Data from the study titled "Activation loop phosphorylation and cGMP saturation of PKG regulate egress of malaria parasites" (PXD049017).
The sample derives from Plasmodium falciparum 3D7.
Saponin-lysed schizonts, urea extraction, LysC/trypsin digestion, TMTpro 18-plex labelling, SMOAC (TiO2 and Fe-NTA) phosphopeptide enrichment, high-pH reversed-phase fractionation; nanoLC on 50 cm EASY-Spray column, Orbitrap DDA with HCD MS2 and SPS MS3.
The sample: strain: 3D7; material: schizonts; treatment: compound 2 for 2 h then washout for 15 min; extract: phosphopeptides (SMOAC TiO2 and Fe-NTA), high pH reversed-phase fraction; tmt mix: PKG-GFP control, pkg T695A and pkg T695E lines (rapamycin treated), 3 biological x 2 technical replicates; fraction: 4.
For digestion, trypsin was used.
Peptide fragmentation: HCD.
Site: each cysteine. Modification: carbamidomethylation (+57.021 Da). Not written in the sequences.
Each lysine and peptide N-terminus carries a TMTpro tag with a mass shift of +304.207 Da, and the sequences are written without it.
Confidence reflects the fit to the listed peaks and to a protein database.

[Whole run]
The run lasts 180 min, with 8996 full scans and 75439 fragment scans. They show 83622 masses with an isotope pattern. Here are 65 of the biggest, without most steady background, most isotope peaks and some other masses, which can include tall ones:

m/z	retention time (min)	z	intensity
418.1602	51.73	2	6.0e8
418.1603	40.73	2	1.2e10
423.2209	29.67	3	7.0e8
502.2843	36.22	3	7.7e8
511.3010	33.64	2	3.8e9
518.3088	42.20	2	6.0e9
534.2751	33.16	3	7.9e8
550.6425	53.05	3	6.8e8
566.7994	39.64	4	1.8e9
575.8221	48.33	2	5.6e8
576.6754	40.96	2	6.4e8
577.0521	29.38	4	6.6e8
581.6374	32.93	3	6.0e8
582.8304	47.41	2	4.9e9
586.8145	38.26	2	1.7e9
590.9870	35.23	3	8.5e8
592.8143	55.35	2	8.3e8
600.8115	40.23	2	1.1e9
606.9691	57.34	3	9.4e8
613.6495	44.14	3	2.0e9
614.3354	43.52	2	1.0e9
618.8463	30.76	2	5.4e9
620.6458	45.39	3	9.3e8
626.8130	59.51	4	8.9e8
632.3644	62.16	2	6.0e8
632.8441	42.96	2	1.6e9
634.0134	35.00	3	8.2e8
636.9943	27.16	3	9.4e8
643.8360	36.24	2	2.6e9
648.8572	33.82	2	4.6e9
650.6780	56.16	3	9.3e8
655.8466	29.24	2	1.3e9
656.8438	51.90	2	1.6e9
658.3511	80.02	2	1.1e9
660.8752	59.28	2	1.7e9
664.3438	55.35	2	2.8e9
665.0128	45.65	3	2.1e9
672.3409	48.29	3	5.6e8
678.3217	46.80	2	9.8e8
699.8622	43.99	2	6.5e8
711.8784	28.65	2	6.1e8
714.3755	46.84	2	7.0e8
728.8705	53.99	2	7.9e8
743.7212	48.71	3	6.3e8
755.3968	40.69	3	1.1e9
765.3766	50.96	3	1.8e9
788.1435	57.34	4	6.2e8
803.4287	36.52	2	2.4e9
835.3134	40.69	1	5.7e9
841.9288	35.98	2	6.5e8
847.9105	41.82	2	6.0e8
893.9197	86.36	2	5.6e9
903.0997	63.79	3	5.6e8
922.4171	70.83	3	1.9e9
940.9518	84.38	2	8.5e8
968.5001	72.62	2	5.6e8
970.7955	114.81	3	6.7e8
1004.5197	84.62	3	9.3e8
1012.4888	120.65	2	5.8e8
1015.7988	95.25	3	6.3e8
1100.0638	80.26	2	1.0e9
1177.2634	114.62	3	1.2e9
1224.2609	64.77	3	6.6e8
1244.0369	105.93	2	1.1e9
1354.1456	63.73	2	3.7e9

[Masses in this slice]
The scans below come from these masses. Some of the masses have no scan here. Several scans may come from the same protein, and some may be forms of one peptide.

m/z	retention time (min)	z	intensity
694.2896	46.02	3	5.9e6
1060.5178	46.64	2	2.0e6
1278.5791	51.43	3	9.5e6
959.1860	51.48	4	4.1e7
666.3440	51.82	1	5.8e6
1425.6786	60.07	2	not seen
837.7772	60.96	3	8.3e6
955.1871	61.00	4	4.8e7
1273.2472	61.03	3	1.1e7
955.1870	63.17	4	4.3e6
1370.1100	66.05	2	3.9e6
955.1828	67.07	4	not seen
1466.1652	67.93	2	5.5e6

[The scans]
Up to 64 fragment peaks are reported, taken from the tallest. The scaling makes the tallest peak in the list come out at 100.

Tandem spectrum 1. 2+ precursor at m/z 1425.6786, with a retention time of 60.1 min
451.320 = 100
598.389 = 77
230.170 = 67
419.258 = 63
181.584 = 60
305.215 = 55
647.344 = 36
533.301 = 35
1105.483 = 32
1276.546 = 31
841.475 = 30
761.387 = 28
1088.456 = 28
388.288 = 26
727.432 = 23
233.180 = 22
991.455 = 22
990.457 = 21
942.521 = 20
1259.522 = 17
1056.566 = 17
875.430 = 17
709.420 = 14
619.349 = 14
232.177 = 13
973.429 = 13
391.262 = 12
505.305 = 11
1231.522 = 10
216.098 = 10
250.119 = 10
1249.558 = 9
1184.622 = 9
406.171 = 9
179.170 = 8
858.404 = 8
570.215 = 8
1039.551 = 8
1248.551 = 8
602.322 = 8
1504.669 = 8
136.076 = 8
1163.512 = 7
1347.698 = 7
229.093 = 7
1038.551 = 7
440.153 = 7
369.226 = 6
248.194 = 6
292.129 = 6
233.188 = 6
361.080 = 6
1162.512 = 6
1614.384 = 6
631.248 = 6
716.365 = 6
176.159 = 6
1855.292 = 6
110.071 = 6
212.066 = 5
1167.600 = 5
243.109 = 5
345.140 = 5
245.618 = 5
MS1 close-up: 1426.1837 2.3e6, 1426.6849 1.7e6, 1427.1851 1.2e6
Rank 1: NNNNNDDGNINYQNTNEFK (0.99)
From: Eukaryotic translation initation factor 4 gamma (PF3D7_1312900, C0H5B1)
Ions assigned:
  136.076 imm Y
  216.098 int. NT
  229.093 int. NN
  243.109 int. QN
  292.129 int. YQ
  305.215 intact tag
  345.140 int. TNE
  391.262 a1
  406.171 int. NYQ
  419.258 b1
  451.320 y1
  505.305 a2
  533.301 b2
  598.389 y2
  619.349 a3
  647.344 b3
  709.420 y3-H2O
  727.432 y3
  761.387 b4
  841.475 y4
  858.404 b5-NH3
  875.430 b5
  942.521 y5
  973.429 b6-NH3
  990.457 b6
  991.455 b6+i
  1038.551 y6-H2O
  1039.551 y6-H2O+i
  1056.566 y6
  1088.456 b7-NH3
  1105.483 b7
  1162.512 b8
  1163.512 b8+i
  1167.600 y7-NH3
  1184.622 y7
  1248.551 a9
  1249.558 a9+i
  1259.522 b9-NH3
  1276.546 b9
  1347.698 y8

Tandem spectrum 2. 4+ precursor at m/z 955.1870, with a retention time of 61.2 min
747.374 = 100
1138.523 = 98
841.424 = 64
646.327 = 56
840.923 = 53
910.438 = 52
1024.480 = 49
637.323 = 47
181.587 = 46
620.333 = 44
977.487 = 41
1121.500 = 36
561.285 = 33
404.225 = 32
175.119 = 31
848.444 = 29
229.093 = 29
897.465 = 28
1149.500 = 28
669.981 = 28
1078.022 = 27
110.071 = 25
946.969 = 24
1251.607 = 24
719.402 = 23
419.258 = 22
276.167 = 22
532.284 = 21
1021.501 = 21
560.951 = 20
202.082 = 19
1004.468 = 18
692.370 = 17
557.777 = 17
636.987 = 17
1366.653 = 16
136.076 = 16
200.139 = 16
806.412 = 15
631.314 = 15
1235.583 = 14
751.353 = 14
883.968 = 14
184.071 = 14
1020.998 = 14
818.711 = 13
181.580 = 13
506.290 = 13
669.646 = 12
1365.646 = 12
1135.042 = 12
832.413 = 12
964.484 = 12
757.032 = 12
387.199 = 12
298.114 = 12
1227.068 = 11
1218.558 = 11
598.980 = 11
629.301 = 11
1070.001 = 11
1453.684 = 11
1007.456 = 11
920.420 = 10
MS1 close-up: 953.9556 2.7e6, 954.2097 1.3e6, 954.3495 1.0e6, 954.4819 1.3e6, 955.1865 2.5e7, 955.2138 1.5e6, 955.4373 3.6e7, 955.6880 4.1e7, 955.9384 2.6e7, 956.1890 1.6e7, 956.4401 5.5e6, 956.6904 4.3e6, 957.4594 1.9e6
Rank 1: NSNVEEHLRNNS(+79.97)IDMNNSNINNYTNQQTR (0.98)
From: Eukaryotic translation initation factor 4 gamma (PF3D7_1312900, C0H5B1)
Ions assigned:
  110.071 imm H
  136.076 imm Y
  175.119 y1
  184.071 int. SN-H2O
  202.082 int. SN
  229.093 int. NN
  276.167 y2
  387.199 y3-NH3
  404.225 y3
  419.258 b1
  506.290 b2
  532.284 y4
  557.777 b7^2
  620.333 b3
  629.301 y5-NH3
  646.327 y5
  669.646 b14^3
  669.981 b14^3+i
  692.370 b9^2
  719.402 b4
  747.374 y6
  806.412 b11^2
  840.923 b12-H3PO4^2
  841.424 b12-H3PO4^2+i
  848.444 b5
  897.465 b13-H3PO4^2
  910.438 y7
  977.487 b6
  1007.456 y8-NH3
  1024.480 y8
  1121.500 y9-NH3
  1138.523 y9
  1251.607 y10
  1365.646 y11
  1366.653 y11+i

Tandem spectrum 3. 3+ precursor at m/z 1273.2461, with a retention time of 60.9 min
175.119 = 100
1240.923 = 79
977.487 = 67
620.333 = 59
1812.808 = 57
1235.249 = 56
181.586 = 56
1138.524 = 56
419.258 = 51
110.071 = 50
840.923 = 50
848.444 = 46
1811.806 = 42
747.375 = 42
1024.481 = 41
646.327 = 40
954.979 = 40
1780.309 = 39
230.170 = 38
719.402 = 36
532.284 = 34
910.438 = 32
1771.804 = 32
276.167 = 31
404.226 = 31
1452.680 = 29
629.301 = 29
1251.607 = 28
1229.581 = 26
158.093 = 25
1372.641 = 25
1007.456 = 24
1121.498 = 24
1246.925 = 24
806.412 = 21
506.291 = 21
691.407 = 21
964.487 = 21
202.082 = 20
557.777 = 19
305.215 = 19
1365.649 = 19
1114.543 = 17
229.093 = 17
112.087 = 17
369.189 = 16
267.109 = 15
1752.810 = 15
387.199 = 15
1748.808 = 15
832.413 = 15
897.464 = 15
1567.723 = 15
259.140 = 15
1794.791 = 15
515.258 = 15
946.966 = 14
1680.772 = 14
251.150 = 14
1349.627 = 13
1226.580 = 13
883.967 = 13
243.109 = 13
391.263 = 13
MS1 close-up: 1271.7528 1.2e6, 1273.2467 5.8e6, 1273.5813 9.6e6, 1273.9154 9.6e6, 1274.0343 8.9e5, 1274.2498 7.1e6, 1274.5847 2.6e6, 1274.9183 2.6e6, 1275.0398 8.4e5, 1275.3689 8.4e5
The same neutral mass as scan 2, in a different charge state and at about the same time. Shared peaks include scan 2's y4, y5, y6, y7, y8, y9, y10 and y11.
Rank 1: NSNVEEHLRNNS(+79.97)IDMNNSNINNYTNQQTR (0.99)
From: Eukaryotic translation initation factor 4 gamma (PF3D7_1312900, C0H5B1)
Ions assigned:
  110.071 imm H
  112.087 imm R-NH3
  158.093 y1-NH3
  175.119 y1
  202.082 int. SN
  229.093 int. NN
  243.109 int. NQ
  251.150 int. HL
  259.140 y2-NH3
  267.109 int. EH
  276.167 y2
  305.215 intact tag
  387.199 y3-NH3
  391.263 a1
  404.226 y3
  419.258 b1
  506.291 b2
  515.258 y4-NH3
  532.284 y4
  557.777 b7^2
  620.333 b3
  629.301 y5-NH3
  646.327 y5
  691.407 a4
  719.402 b4
  747.375 y6
  806.412 b11^2
  840.923 b12-H3PO4^2
  848.444 b5
  897.464 b13-H3PO4^2
  910.438 y7
  954.979 b14-H3PO4^2
  977.487 b6
  1007.456 y8-NH3
  1024.481 y8
  1114.543 b7
  1121.498 y9-NH3
  1138.524 y9
  1251.607 y10
  1365.649 y11
  1452.680 y12
  1680.772 y14
  1771.804 b27^2
  1794.791 y15-NH3
  1811.806 y15
  1812.808 y15+i

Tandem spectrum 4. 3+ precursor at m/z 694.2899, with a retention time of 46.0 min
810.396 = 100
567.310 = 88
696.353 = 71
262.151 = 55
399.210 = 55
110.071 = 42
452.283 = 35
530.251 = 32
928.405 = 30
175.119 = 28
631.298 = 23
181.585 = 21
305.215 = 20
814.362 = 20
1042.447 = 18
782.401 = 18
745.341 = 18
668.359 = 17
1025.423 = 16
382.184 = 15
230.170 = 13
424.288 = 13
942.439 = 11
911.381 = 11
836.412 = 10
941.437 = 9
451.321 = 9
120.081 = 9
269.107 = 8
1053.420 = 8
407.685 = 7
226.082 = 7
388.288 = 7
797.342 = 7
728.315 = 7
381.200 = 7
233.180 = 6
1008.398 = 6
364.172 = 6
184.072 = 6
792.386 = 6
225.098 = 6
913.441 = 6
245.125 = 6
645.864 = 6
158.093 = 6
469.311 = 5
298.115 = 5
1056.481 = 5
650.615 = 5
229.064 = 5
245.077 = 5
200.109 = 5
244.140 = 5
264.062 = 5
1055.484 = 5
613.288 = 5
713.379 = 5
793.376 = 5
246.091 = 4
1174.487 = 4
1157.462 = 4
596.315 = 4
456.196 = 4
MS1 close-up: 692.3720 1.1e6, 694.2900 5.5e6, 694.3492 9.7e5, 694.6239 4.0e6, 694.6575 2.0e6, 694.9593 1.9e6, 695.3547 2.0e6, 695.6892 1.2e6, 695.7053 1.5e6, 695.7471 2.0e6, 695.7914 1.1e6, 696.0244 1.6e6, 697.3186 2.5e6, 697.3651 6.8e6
Rank 1: FDENMNNS(+79.97)NTMHSR (0.99)
From: Eukaryotic translation initation factor 4 gamma (PF3D7_1312900, C0H5B1)
Ions assigned:
  110.071 imm H
  120.081 imm F
  158.093 y1-NH3
  175.119 y1
  200.109 y3^2
  225.098 int. HS
  244.140 y2-H2O
  245.077 int. DE
  245.125 y2-NH3
  246.091 int. NM
  262.151 y2
  269.107 int. MH
  305.215 intact tag
  364.172 y6-H2O^2
  381.200 y3-H2O
  382.184 y3-NH3
  399.210 y3
  407.685 y7-H3PO4^2
  424.288 a1
  452.283 b1
  530.251 y4
  567.310 b2
  613.288 y5-H2O
  631.298 y5
  668.359 a3
  696.353 b3
  728.315 y6-NH3
  745.341 y6
  782.401 a4
  792.386 b4-H2O
  793.376 b4-NH3
  810.396 b4
  814.362 y7-H3PO4
  913.441 a5
  928.405 y8-H3PO4
  941.437 b5
  942.439 b5+i
  1042.447 y9-H3PO4
  1055.484 b6
  1056.481 b6+i

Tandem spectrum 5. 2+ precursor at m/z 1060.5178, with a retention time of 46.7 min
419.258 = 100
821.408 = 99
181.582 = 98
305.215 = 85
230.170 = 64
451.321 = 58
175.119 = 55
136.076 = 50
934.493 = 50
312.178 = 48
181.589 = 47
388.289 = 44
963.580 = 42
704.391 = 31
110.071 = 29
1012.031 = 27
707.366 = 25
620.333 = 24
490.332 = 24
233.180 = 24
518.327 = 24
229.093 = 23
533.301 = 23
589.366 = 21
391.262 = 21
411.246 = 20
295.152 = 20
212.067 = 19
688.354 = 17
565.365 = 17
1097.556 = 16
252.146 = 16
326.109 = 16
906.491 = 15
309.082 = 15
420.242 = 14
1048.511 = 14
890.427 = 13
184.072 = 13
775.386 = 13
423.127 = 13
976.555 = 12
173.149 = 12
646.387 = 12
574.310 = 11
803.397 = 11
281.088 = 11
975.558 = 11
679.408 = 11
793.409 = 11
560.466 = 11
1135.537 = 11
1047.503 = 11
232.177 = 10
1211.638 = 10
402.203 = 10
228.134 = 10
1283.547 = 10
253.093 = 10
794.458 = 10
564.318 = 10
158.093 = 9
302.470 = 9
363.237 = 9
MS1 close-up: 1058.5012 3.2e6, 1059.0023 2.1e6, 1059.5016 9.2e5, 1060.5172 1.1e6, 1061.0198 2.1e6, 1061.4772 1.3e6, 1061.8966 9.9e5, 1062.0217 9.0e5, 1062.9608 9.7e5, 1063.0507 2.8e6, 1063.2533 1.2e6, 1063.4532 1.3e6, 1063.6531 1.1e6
Rank 1: NVADNNDS(+79.97)LNNNK (0.99)
From: Eukaryotic translation initation factor 4 gamma (PF3D7_1312900, C0H5B1)
Ions assigned:
  305.215 intact tag
  391.262 a1
  419.258 b1
  451.321 y1
  490.332 a2
  518.327 b2
  565.365 y2
  589.366 b3
  679.408 y3
  704.391 b4
  975.558 y6-H3PO4
  976.555 y6-H3PO4+i
  1047.503 b7

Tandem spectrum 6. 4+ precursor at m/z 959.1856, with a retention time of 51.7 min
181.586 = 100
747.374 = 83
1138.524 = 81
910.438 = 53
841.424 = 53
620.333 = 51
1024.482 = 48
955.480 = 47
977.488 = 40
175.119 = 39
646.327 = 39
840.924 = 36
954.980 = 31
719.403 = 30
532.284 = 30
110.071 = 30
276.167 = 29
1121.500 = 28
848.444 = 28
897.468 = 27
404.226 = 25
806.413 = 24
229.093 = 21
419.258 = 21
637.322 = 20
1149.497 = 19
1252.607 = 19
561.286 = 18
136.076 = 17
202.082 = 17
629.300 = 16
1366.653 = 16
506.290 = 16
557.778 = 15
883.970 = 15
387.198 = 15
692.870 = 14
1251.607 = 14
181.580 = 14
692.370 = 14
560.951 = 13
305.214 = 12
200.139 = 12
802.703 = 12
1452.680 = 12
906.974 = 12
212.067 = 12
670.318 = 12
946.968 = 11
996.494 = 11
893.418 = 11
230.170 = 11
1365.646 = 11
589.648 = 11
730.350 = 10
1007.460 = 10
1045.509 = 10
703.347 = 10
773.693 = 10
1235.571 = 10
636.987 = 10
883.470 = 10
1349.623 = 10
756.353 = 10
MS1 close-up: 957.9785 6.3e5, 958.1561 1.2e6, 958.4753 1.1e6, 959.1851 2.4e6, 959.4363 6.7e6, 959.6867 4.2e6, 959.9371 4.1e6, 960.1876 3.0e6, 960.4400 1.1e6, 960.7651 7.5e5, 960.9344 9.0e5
Relative to scan 2, the neutral mass is about 15.99 Da heavier. The peaks in common include that scan's y4, y5, y6, y7, y8, y9, y10 and y11.
Rank 1: NSNVEEHLRNNS(+79.97)IDM(+15.99)NNSNINNYTNQQTR (0.99)
From: Eukaryotic translation initation factor 4 gamma (PF3D7_1312900, C0H5B1)
Ions assigned:
  110.071 imm H
  136.076 imm Y
  175.119 y1
  202.082 int. SN
  229.093 int. NN
  276.167 y2
  305.214 intact tag
  387.198 y3-NH3
  404.226 y3
  419.258 b1
  506.290 b2
  532.284 y4
  557.778 b7^2
  620.333 b3
  629.300 y5-NH3
  646.327 y5
  692.370 b9^2
  692.870 b9^2+i
  719.403 b4
  730.350 y6-NH3
  747.374 y6
  806.413 b11^2
  840.924 b12-H3PO4^2
  841.424 b12-H3PO4^2+i
  848.444 b5
  893.418 y7-NH3
  897.468 b13-H3PO4^2
  910.438 y7
  954.980 b14-H3PO4^2
  955.480 b14-H3PO4^2+i
  977.488 b6
  1007.460 y8-NH3
  1024.482 y8
  1121.500 y9-NH3
  1138.524 y9
  1251.607 y10
  1252.607 y10+i
  1365.646 y11
  1366.653 y11+i
  1452.680 y12

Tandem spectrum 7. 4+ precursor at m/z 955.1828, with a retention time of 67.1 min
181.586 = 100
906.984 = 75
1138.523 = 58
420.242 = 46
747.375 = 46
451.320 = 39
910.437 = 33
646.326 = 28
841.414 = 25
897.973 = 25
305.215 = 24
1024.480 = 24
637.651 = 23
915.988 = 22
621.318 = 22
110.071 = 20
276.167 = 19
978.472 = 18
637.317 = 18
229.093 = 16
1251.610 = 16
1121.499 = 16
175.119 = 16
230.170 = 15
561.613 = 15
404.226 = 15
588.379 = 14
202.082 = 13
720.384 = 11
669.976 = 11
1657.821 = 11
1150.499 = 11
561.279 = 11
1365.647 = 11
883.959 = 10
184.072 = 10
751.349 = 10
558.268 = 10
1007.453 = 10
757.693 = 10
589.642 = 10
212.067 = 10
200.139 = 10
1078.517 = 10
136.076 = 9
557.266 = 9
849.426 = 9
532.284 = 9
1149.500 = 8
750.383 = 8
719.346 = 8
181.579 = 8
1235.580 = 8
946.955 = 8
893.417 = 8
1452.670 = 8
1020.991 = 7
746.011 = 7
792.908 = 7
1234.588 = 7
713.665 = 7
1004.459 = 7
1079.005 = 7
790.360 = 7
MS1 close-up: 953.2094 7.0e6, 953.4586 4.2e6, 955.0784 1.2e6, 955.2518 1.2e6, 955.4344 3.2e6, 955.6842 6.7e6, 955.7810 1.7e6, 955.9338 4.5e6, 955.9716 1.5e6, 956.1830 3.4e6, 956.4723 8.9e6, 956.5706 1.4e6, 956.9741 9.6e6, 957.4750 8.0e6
The same neutral mass as scan 3, in a different charge state, but 6 min later. A modification may sit on another residue here, which would move the fragments between the two sites. Recurring here: scan 3's y5, y6, y7, y8, y9, y10, y11 and y12.
Rank 1: NS(+79.97)NVEEHLRNNSIDMNNSNINNYTNQQTR (0.85)
From: Eukaryotic translation initation factor 4 gamma (PF3D7_1312900, C0H5B1)
Ions assigned:
  110.071 imm H
  136.076 imm Y
  175.119 y1
  276.167 y2
  305.215 intact tag
  404.226 y3
  532.284 y4
  646.326 y5
  747.375 y6
  893.417 y7-NH3
  910.437 y7
  1007.453 y8-NH3
  1024.480 y8
  1121.499 y9-NH3
  1138.523 y9
  1234.588 y10-NH3
  1235.580 y10-NH3+i
  1251.610 y10
  1365.647 y11
  1452.670 y12

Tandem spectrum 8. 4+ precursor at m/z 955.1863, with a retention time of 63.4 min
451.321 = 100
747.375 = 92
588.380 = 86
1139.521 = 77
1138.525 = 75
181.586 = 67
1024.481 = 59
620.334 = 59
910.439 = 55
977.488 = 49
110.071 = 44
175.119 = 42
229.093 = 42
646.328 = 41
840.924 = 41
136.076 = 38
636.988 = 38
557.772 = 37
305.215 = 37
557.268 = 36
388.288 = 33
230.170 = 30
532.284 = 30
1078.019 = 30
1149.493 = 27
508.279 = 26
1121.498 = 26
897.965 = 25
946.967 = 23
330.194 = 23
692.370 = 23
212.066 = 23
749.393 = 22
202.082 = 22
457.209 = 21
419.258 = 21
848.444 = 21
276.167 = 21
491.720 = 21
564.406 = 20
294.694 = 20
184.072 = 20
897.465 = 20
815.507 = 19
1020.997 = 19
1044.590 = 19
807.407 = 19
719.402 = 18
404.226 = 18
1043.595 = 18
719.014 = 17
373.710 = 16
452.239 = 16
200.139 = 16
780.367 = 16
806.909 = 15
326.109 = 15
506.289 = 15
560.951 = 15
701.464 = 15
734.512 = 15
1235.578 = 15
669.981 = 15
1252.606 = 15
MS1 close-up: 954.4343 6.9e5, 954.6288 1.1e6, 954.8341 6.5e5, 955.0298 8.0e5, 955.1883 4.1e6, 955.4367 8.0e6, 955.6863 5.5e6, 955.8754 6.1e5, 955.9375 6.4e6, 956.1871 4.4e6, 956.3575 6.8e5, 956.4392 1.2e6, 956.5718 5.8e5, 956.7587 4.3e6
Same neutral mass as scan 3, in a different charge state, but 2 min later. The peaks in common include scan 3's y2, y3, y4, y5, y6, y7, y8 and y9.
Rank 1: NSNVEEHLRNNS(+79.97)IDMNNSNINNYTNQQTR (0.98)
From: Eukaryotic translation initation factor 4 gamma (PF3D7_1312900, C0H5B1)
Ions assigned:
  110.071 imm H
  136.076 imm Y
  175.119 y1
  184.072 int. SN-H2O
  202.082 int. SN
  229.093 int. NN
  276.167 y2
  305.215 intact tag
  404.226 y3
  419.258 b1
  506.289 b2
  532.284 y4
  557.772 b7^2
  620.334 b3
  646.328 y5
  692.370 b9^2
  719.402 b4
  747.375 y6
  749.393 b10^2
  840.924 b12-H3PO4^2
  848.444 b5
  897.465 b13-H3PO4^2
  897.965 b13-H3PO4^2+i
  910.439 y7
  977.488 b6
  1024.481 y8
  1121.498 y9-NH3
  1138.525 y9
  1139.521 y9+i

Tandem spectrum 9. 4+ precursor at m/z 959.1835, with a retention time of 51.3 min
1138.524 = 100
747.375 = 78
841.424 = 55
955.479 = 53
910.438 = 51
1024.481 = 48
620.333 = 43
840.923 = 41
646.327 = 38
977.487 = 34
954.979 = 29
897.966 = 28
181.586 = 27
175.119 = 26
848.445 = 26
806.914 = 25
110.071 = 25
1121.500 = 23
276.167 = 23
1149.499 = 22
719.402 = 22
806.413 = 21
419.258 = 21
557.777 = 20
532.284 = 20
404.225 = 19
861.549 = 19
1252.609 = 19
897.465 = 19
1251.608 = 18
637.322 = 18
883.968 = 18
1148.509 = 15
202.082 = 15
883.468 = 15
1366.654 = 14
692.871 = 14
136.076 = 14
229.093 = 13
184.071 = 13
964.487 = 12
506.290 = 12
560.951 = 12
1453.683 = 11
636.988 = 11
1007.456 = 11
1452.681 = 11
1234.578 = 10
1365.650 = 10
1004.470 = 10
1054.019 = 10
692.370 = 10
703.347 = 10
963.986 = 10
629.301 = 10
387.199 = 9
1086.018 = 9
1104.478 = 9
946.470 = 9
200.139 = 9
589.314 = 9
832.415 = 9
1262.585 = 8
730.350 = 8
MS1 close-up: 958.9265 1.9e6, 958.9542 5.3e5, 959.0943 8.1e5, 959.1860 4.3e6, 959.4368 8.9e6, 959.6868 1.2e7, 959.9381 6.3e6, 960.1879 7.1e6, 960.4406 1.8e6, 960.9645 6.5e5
Same precursor as scan 6 and at about the same time. The peaks in common include that scan's y5, y6, y7, y8, y9, y10, y11 and y12.
Rank 1: NSNVEEHLRNNS(+79.97)IDM(+15.99)NNSNINNYTNQQTR (0.99)
From: Eukaryotic translation initation factor 4 gamma (PF3D7_1312900, C0H5B1)
Ions assigned:
  110.071 imm H
  136.076 imm Y
  175.119 y1
  184.071 int. SN-H2O
  202.082 int. SN
  229.093 int. NN
  276.167 y2
  387.199 y3-NH3
  404.225 y3
  419.258 b1
  506.290 b2
  532.284 y4
  557.777 b7^2
  620.333 b3
  629.301 y5-NH3
  646.327 y5
  692.370 b9^2
  692.871 b9^2+i
  719.402 b4
  730.350 y6-NH3
  747.375 y6
  806.413 b11^2
  806.914 b11^2+i
  840.923 b12-H3PO4^2
  841.424 b12-H3PO4^2+i
  848.445 b5
  897.465 b13-H3PO4^2
  897.966 b13-H3PO4^2+i
  910.438 y7
  954.979 b14-H3PO4^2
  955.479 b14-H3PO4^2+i
  977.487 b6
  1007.456 y8-NH3
  1024.481 y8
  1121.500 y9-NH3
  1138.524 y9
  1234.578 y10-NH3
  1251.608 y10
  1252.609 y10+i
  1365.650 y11
  1366.654 y11+i
  1452.681 y12
  1453.683 y12+i

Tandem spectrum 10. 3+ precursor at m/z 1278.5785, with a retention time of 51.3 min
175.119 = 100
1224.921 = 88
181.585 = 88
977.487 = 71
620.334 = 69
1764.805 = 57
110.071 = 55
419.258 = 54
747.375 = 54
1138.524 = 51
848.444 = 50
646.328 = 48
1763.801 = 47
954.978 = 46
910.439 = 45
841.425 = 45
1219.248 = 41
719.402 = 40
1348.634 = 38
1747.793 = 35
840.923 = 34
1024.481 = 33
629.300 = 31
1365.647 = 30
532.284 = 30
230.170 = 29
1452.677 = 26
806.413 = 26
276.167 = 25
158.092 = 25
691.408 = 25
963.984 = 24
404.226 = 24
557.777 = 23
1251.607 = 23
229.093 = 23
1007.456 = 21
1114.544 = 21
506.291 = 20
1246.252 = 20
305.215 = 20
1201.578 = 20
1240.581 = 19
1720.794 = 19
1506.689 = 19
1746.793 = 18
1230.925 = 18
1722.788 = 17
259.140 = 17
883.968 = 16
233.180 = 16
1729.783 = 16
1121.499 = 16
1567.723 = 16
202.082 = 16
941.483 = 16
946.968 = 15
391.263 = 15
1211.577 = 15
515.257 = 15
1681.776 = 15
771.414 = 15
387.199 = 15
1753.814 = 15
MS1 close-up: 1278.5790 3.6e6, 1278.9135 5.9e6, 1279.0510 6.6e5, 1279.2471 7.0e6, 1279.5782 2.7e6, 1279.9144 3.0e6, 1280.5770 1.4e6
The same neutral mass as scan 6, in a different charge state and at about the same time. The peaks in common include that scan's y5, y6, y7, y8, y9, y10, y11 and y12.
Rank 1: NSNVEEHLRNNS(+79.97)IDM(+15.99)NNSNINNYTNQQTR (0.95)
From: Eukaryotic translation initation factor 4 gamma (PF3D7_1312900, C0H5B1)
Ions assigned:
  110.071 imm H
  158.092 y1-NH3
  175.119 y1
  202.082 int. SN
  229.093 int. NN
  259.140 y2-NH3
  276.167 y2
  305.215 intact tag
  387.199 y3-NH3
  391.263 a1
  404.226 y3
  419.258 b1
  506.291 b2
  515.257 y4-NH3
  532.284 y4
  557.777 b7^2
  620.334 b3
  629.300 y5-NH3
  646.328 y5
  691.408 a4
  719.402 b4
  747.375 y6
  806.413 b11^2
  840.923 b12-H3PO4^2
  841.425 b12-H3PO4^2+i
  848.444 b5
  910.439 y7
  954.978 b14-H3PO4^2
  977.487 b6
  1007.456 y8-NH3
  1024.481 y8
  1114.544 b7
  1121.499 y9-NH3
  1138.524 y9
  1251.607 y10
  1348.634 y11-NH3
  1365.647 y11
  1452.677 y12
  1763.801 y15-CH4SO
  1764.805 y15-CH4SO+i

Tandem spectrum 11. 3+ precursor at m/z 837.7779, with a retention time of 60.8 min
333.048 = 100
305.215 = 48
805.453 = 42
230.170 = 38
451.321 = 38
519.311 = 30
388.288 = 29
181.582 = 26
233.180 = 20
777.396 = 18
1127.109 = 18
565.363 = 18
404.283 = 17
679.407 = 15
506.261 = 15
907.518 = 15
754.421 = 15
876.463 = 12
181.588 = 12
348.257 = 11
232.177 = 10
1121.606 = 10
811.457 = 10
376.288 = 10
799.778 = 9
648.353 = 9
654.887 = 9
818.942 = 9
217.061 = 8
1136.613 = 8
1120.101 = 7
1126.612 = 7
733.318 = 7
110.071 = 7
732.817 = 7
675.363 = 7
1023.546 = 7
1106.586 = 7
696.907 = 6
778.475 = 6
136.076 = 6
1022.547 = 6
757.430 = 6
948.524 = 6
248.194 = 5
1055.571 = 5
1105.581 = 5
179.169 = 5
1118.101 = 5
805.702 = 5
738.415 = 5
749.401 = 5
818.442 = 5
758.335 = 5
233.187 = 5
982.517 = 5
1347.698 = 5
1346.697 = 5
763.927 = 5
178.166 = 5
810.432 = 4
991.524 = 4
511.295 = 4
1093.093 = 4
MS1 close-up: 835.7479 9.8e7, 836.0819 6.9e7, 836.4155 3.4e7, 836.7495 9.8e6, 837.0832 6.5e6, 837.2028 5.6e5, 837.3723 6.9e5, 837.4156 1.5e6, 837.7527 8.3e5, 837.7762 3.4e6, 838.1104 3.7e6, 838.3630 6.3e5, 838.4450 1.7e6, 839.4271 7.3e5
Rank 1: VDEEVKT(+79.97)DEVNNK (0.99)
From: Eukaryotic translation initation factor 4 gamma (PF3D7_1312900, C0H5B1)
Ions assigned:
  305.215 intact tag
  376.288 a1
  404.283 b1
  451.321 y1
  519.311 b2
  565.363 y2
  648.353 b3
  654.887 b6^2
  679.407 y3
  749.401 a4
  777.396 b4
  778.475 y4
  818.442 y8^2
  818.942 y8^2+i
  876.463 b5
  907.518 y5
  1022.547 y6
  1023.546 y6+i
  1105.581 y7-H3PO4
  1106.586 y7-H3PO4+i

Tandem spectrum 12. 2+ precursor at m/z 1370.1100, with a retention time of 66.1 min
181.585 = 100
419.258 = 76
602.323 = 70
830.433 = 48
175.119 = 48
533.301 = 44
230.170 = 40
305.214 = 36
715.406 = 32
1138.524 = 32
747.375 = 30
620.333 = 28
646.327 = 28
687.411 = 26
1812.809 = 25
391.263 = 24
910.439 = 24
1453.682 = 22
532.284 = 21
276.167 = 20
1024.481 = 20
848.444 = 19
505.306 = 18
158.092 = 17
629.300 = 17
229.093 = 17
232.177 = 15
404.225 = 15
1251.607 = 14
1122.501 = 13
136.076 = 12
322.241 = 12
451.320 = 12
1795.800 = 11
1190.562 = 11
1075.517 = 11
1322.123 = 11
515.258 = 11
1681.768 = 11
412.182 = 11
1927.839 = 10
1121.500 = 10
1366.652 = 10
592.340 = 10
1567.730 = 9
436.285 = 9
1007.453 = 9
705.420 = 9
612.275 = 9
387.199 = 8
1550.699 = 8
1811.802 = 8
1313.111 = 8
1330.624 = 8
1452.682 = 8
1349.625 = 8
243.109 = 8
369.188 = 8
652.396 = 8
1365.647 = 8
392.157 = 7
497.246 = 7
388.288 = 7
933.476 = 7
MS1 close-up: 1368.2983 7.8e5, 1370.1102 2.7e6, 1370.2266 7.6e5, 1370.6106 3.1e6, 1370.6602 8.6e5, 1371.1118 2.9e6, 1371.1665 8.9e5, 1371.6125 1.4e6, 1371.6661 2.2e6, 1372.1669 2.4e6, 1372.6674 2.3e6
Relative to scan 7, this peptide measures about 1078.50 Da lighter. Recurring here: that scan's y5, y6, y7, y8, y9, y10, y11 and y12.
Rank 1: NNS(+79.97)IDMNNSNINNYTNQQTR (0.98)
From: Eukaryotic translation initation factor 4 gamma (PF3D7_1312900, C0H5B1)
Ions assigned:
  136.076 imm Y
  158.092 y1-NH3
  175.119 y1
  229.093 int. NN
  243.109 int. NQ
  276.167 y2
  305.214 intact tag
  387.199 y3-NH3
  391.263 a1
  392.157 int. NNY
  404.225 y3
  419.258 b1
  505.306 a2
  515.258 y4-NH3
  532.284 y4
  533.301 b2
  602.323 b3-H3PO4
  629.300 y5-NH3
  646.327 y5
  715.406 b4-H3PO4
  747.375 y6
  830.433 b5-H3PO4
  910.439 y7
  1007.453 y8-NH3
  1024.481 y8
  1075.517 b7-H3PO4
  1121.500 y9-NH3
  1122.501 y9-NH3+i
  1138.524 y9
  1251.607 y10
  1365.647 y11
  1366.652 y11+i
  1452.682 y12
  1811.802 y15

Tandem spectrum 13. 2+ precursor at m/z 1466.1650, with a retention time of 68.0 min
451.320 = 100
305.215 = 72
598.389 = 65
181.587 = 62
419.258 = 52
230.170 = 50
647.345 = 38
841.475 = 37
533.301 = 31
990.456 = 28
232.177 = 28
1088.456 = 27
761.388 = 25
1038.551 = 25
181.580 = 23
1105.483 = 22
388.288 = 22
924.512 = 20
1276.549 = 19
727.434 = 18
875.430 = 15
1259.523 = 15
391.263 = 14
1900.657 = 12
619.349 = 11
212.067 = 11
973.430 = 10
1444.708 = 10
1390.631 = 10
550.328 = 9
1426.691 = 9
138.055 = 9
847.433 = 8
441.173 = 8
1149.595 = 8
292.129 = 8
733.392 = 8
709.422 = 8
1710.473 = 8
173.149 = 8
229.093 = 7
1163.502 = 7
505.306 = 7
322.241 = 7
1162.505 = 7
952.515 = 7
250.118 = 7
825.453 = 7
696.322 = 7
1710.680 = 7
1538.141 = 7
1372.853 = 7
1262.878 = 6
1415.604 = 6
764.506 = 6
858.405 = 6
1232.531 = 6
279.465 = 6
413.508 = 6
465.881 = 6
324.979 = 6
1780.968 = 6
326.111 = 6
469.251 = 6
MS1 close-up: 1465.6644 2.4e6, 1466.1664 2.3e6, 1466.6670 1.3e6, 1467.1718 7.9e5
Rank 1: NNNNNDDGNINYQNT(+79.97)NEFK via the M+1 peak (0.99)
From: Eukaryotic translation initation factor 4 gamma (PF3D7_1312900, C0H5B1)
Ions assigned:
  229.093 int. NN
  292.129 int. YQ
  305.215 intact tag
  391.263 a1
  419.258 b1
  451.320 y1
  505.306 a2
  533.301 b2
  598.389 y2
  619.349 a3
  647.345 b3
  709.422 y3-H2O
  727.434 y3
  733.392 a4
  761.388 b4
  841.475 y4
  847.433 a5
  858.405 b5-NH3
  875.430 b5
  924.512 y5-H3PO4
  973.430 b6-NH3
  990.456 b6
  1038.551 y6-H3PO4
  1088.456 b7-NH3
  1105.483 b7
  1162.505 b8
  1163.502 b8+i
  1259.523 b9-NH3
  1276.549 b9

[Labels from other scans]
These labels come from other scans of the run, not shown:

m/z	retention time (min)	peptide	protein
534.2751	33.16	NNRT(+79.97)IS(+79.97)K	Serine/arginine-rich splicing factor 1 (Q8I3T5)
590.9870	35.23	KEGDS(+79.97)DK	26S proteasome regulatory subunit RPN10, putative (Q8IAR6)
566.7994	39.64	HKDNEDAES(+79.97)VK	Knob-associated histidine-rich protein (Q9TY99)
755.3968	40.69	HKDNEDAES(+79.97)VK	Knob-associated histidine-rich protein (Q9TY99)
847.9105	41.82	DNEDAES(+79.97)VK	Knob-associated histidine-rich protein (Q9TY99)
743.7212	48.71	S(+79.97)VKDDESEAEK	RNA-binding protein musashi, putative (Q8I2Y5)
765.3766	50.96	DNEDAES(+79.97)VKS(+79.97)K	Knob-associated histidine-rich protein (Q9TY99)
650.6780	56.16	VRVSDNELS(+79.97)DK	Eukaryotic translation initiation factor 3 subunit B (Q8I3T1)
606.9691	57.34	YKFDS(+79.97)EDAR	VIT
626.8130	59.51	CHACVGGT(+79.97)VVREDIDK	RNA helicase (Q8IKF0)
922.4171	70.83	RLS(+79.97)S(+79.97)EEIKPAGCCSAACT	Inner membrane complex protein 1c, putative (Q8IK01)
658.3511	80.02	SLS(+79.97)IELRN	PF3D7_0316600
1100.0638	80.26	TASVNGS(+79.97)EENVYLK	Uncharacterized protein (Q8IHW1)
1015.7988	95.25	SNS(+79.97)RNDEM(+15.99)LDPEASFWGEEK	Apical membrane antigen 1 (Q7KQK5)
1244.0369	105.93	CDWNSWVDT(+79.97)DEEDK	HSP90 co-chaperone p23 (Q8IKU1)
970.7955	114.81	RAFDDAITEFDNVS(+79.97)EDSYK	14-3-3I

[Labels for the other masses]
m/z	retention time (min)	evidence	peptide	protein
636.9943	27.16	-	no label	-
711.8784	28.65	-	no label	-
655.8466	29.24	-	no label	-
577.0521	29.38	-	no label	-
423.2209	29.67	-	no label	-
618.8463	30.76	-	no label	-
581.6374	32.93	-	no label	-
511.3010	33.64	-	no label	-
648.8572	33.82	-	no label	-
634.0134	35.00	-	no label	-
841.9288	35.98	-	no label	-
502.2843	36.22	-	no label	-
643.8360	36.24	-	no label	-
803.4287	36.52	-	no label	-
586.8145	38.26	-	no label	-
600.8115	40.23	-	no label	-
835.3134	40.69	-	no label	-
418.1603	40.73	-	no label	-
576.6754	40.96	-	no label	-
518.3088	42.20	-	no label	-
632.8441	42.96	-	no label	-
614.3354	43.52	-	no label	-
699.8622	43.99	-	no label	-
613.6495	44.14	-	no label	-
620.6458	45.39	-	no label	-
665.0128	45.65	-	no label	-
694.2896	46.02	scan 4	FDENMNNS(+79.97)NTMHSR	Eukaryotic translation initation factor 4 gamma (C0H5B1)
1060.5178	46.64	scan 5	NVADNNDS(+79.97)LNNNK	Eukaryotic translation initation factor 4 gamma (C0H5B1)
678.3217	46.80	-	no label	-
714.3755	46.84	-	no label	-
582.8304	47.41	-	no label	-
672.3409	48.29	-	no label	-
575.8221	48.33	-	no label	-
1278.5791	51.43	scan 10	NSNVEEHLRNNS(+79.97)IDM(+15.99)NNSNINNYTNQQTR	Eukaryotic translation initation factor 4 gamma (C0H5B1)
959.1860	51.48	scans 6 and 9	NSNVEEHLRNNS(+79.97)IDM(+15.99)NNSNINNYTNQQTR	Eukaryotic translation initation factor 4 gamma (C0H5B1)
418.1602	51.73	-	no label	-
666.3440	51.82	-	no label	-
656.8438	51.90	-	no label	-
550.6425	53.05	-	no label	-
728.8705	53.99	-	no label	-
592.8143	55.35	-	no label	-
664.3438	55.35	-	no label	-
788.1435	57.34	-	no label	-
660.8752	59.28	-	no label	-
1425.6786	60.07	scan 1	NNNNNDDGNINYQNTNEFK	Eukaryotic translation initation factor 4 gamma (C0H5B1)
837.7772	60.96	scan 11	VDEEVKT(+79.97)DEVNNK	Eukaryotic translation initation factor 4 gamma (C0H5B1)
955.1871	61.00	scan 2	NSNVEEHLRNNS(+79.97)IDMNNSNINNYTNQQTR	Eukaryotic translation initation factor 4 gamma (C0H5B1)
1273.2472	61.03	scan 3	NSNVEEHLRNNS(+79.97)IDMNNSNINNYTNQQTR	Eukaryotic translation initation factor 4 gamma (C0H5B1)
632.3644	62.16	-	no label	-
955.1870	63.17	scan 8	NSNVEEHLRNNS(+79.97)IDMNNSNINNYTNQQTR	Eukaryotic translation initation factor 4 gamma (C0H5B1)
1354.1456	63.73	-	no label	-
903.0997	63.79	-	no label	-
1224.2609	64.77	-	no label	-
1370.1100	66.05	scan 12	NNS(+79.97)IDMNNSNINNYTNQQTR	Eukaryotic translation initation factor 4 gamma (C0H5B1)
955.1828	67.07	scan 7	NS(+79.97)NVEEHLRNNSIDMNNSNINNYTNQQTR	Eukaryotic translation initation factor 4 gamma (C0H5B1)
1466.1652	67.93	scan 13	NNNNNDDGNINYQNT(+79.97)NEFK via the M+1 peak	Eukaryotic translation initation factor 4 gamma (C0H5B1)
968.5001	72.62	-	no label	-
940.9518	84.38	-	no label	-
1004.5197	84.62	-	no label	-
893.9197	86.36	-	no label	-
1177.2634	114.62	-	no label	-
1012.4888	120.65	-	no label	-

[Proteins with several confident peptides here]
- Scans 1, 2, 3, 4, 5, 6, 7, 8, 9, 10, 11, 12 and 13: 6 peptides of Eukaryotic translation initation factor 4 gamma (PF3D7_1312900, C0H5B1). These scans cover residues 255-273, 291-333, 674-686 and 878-890 of its 1255 residues.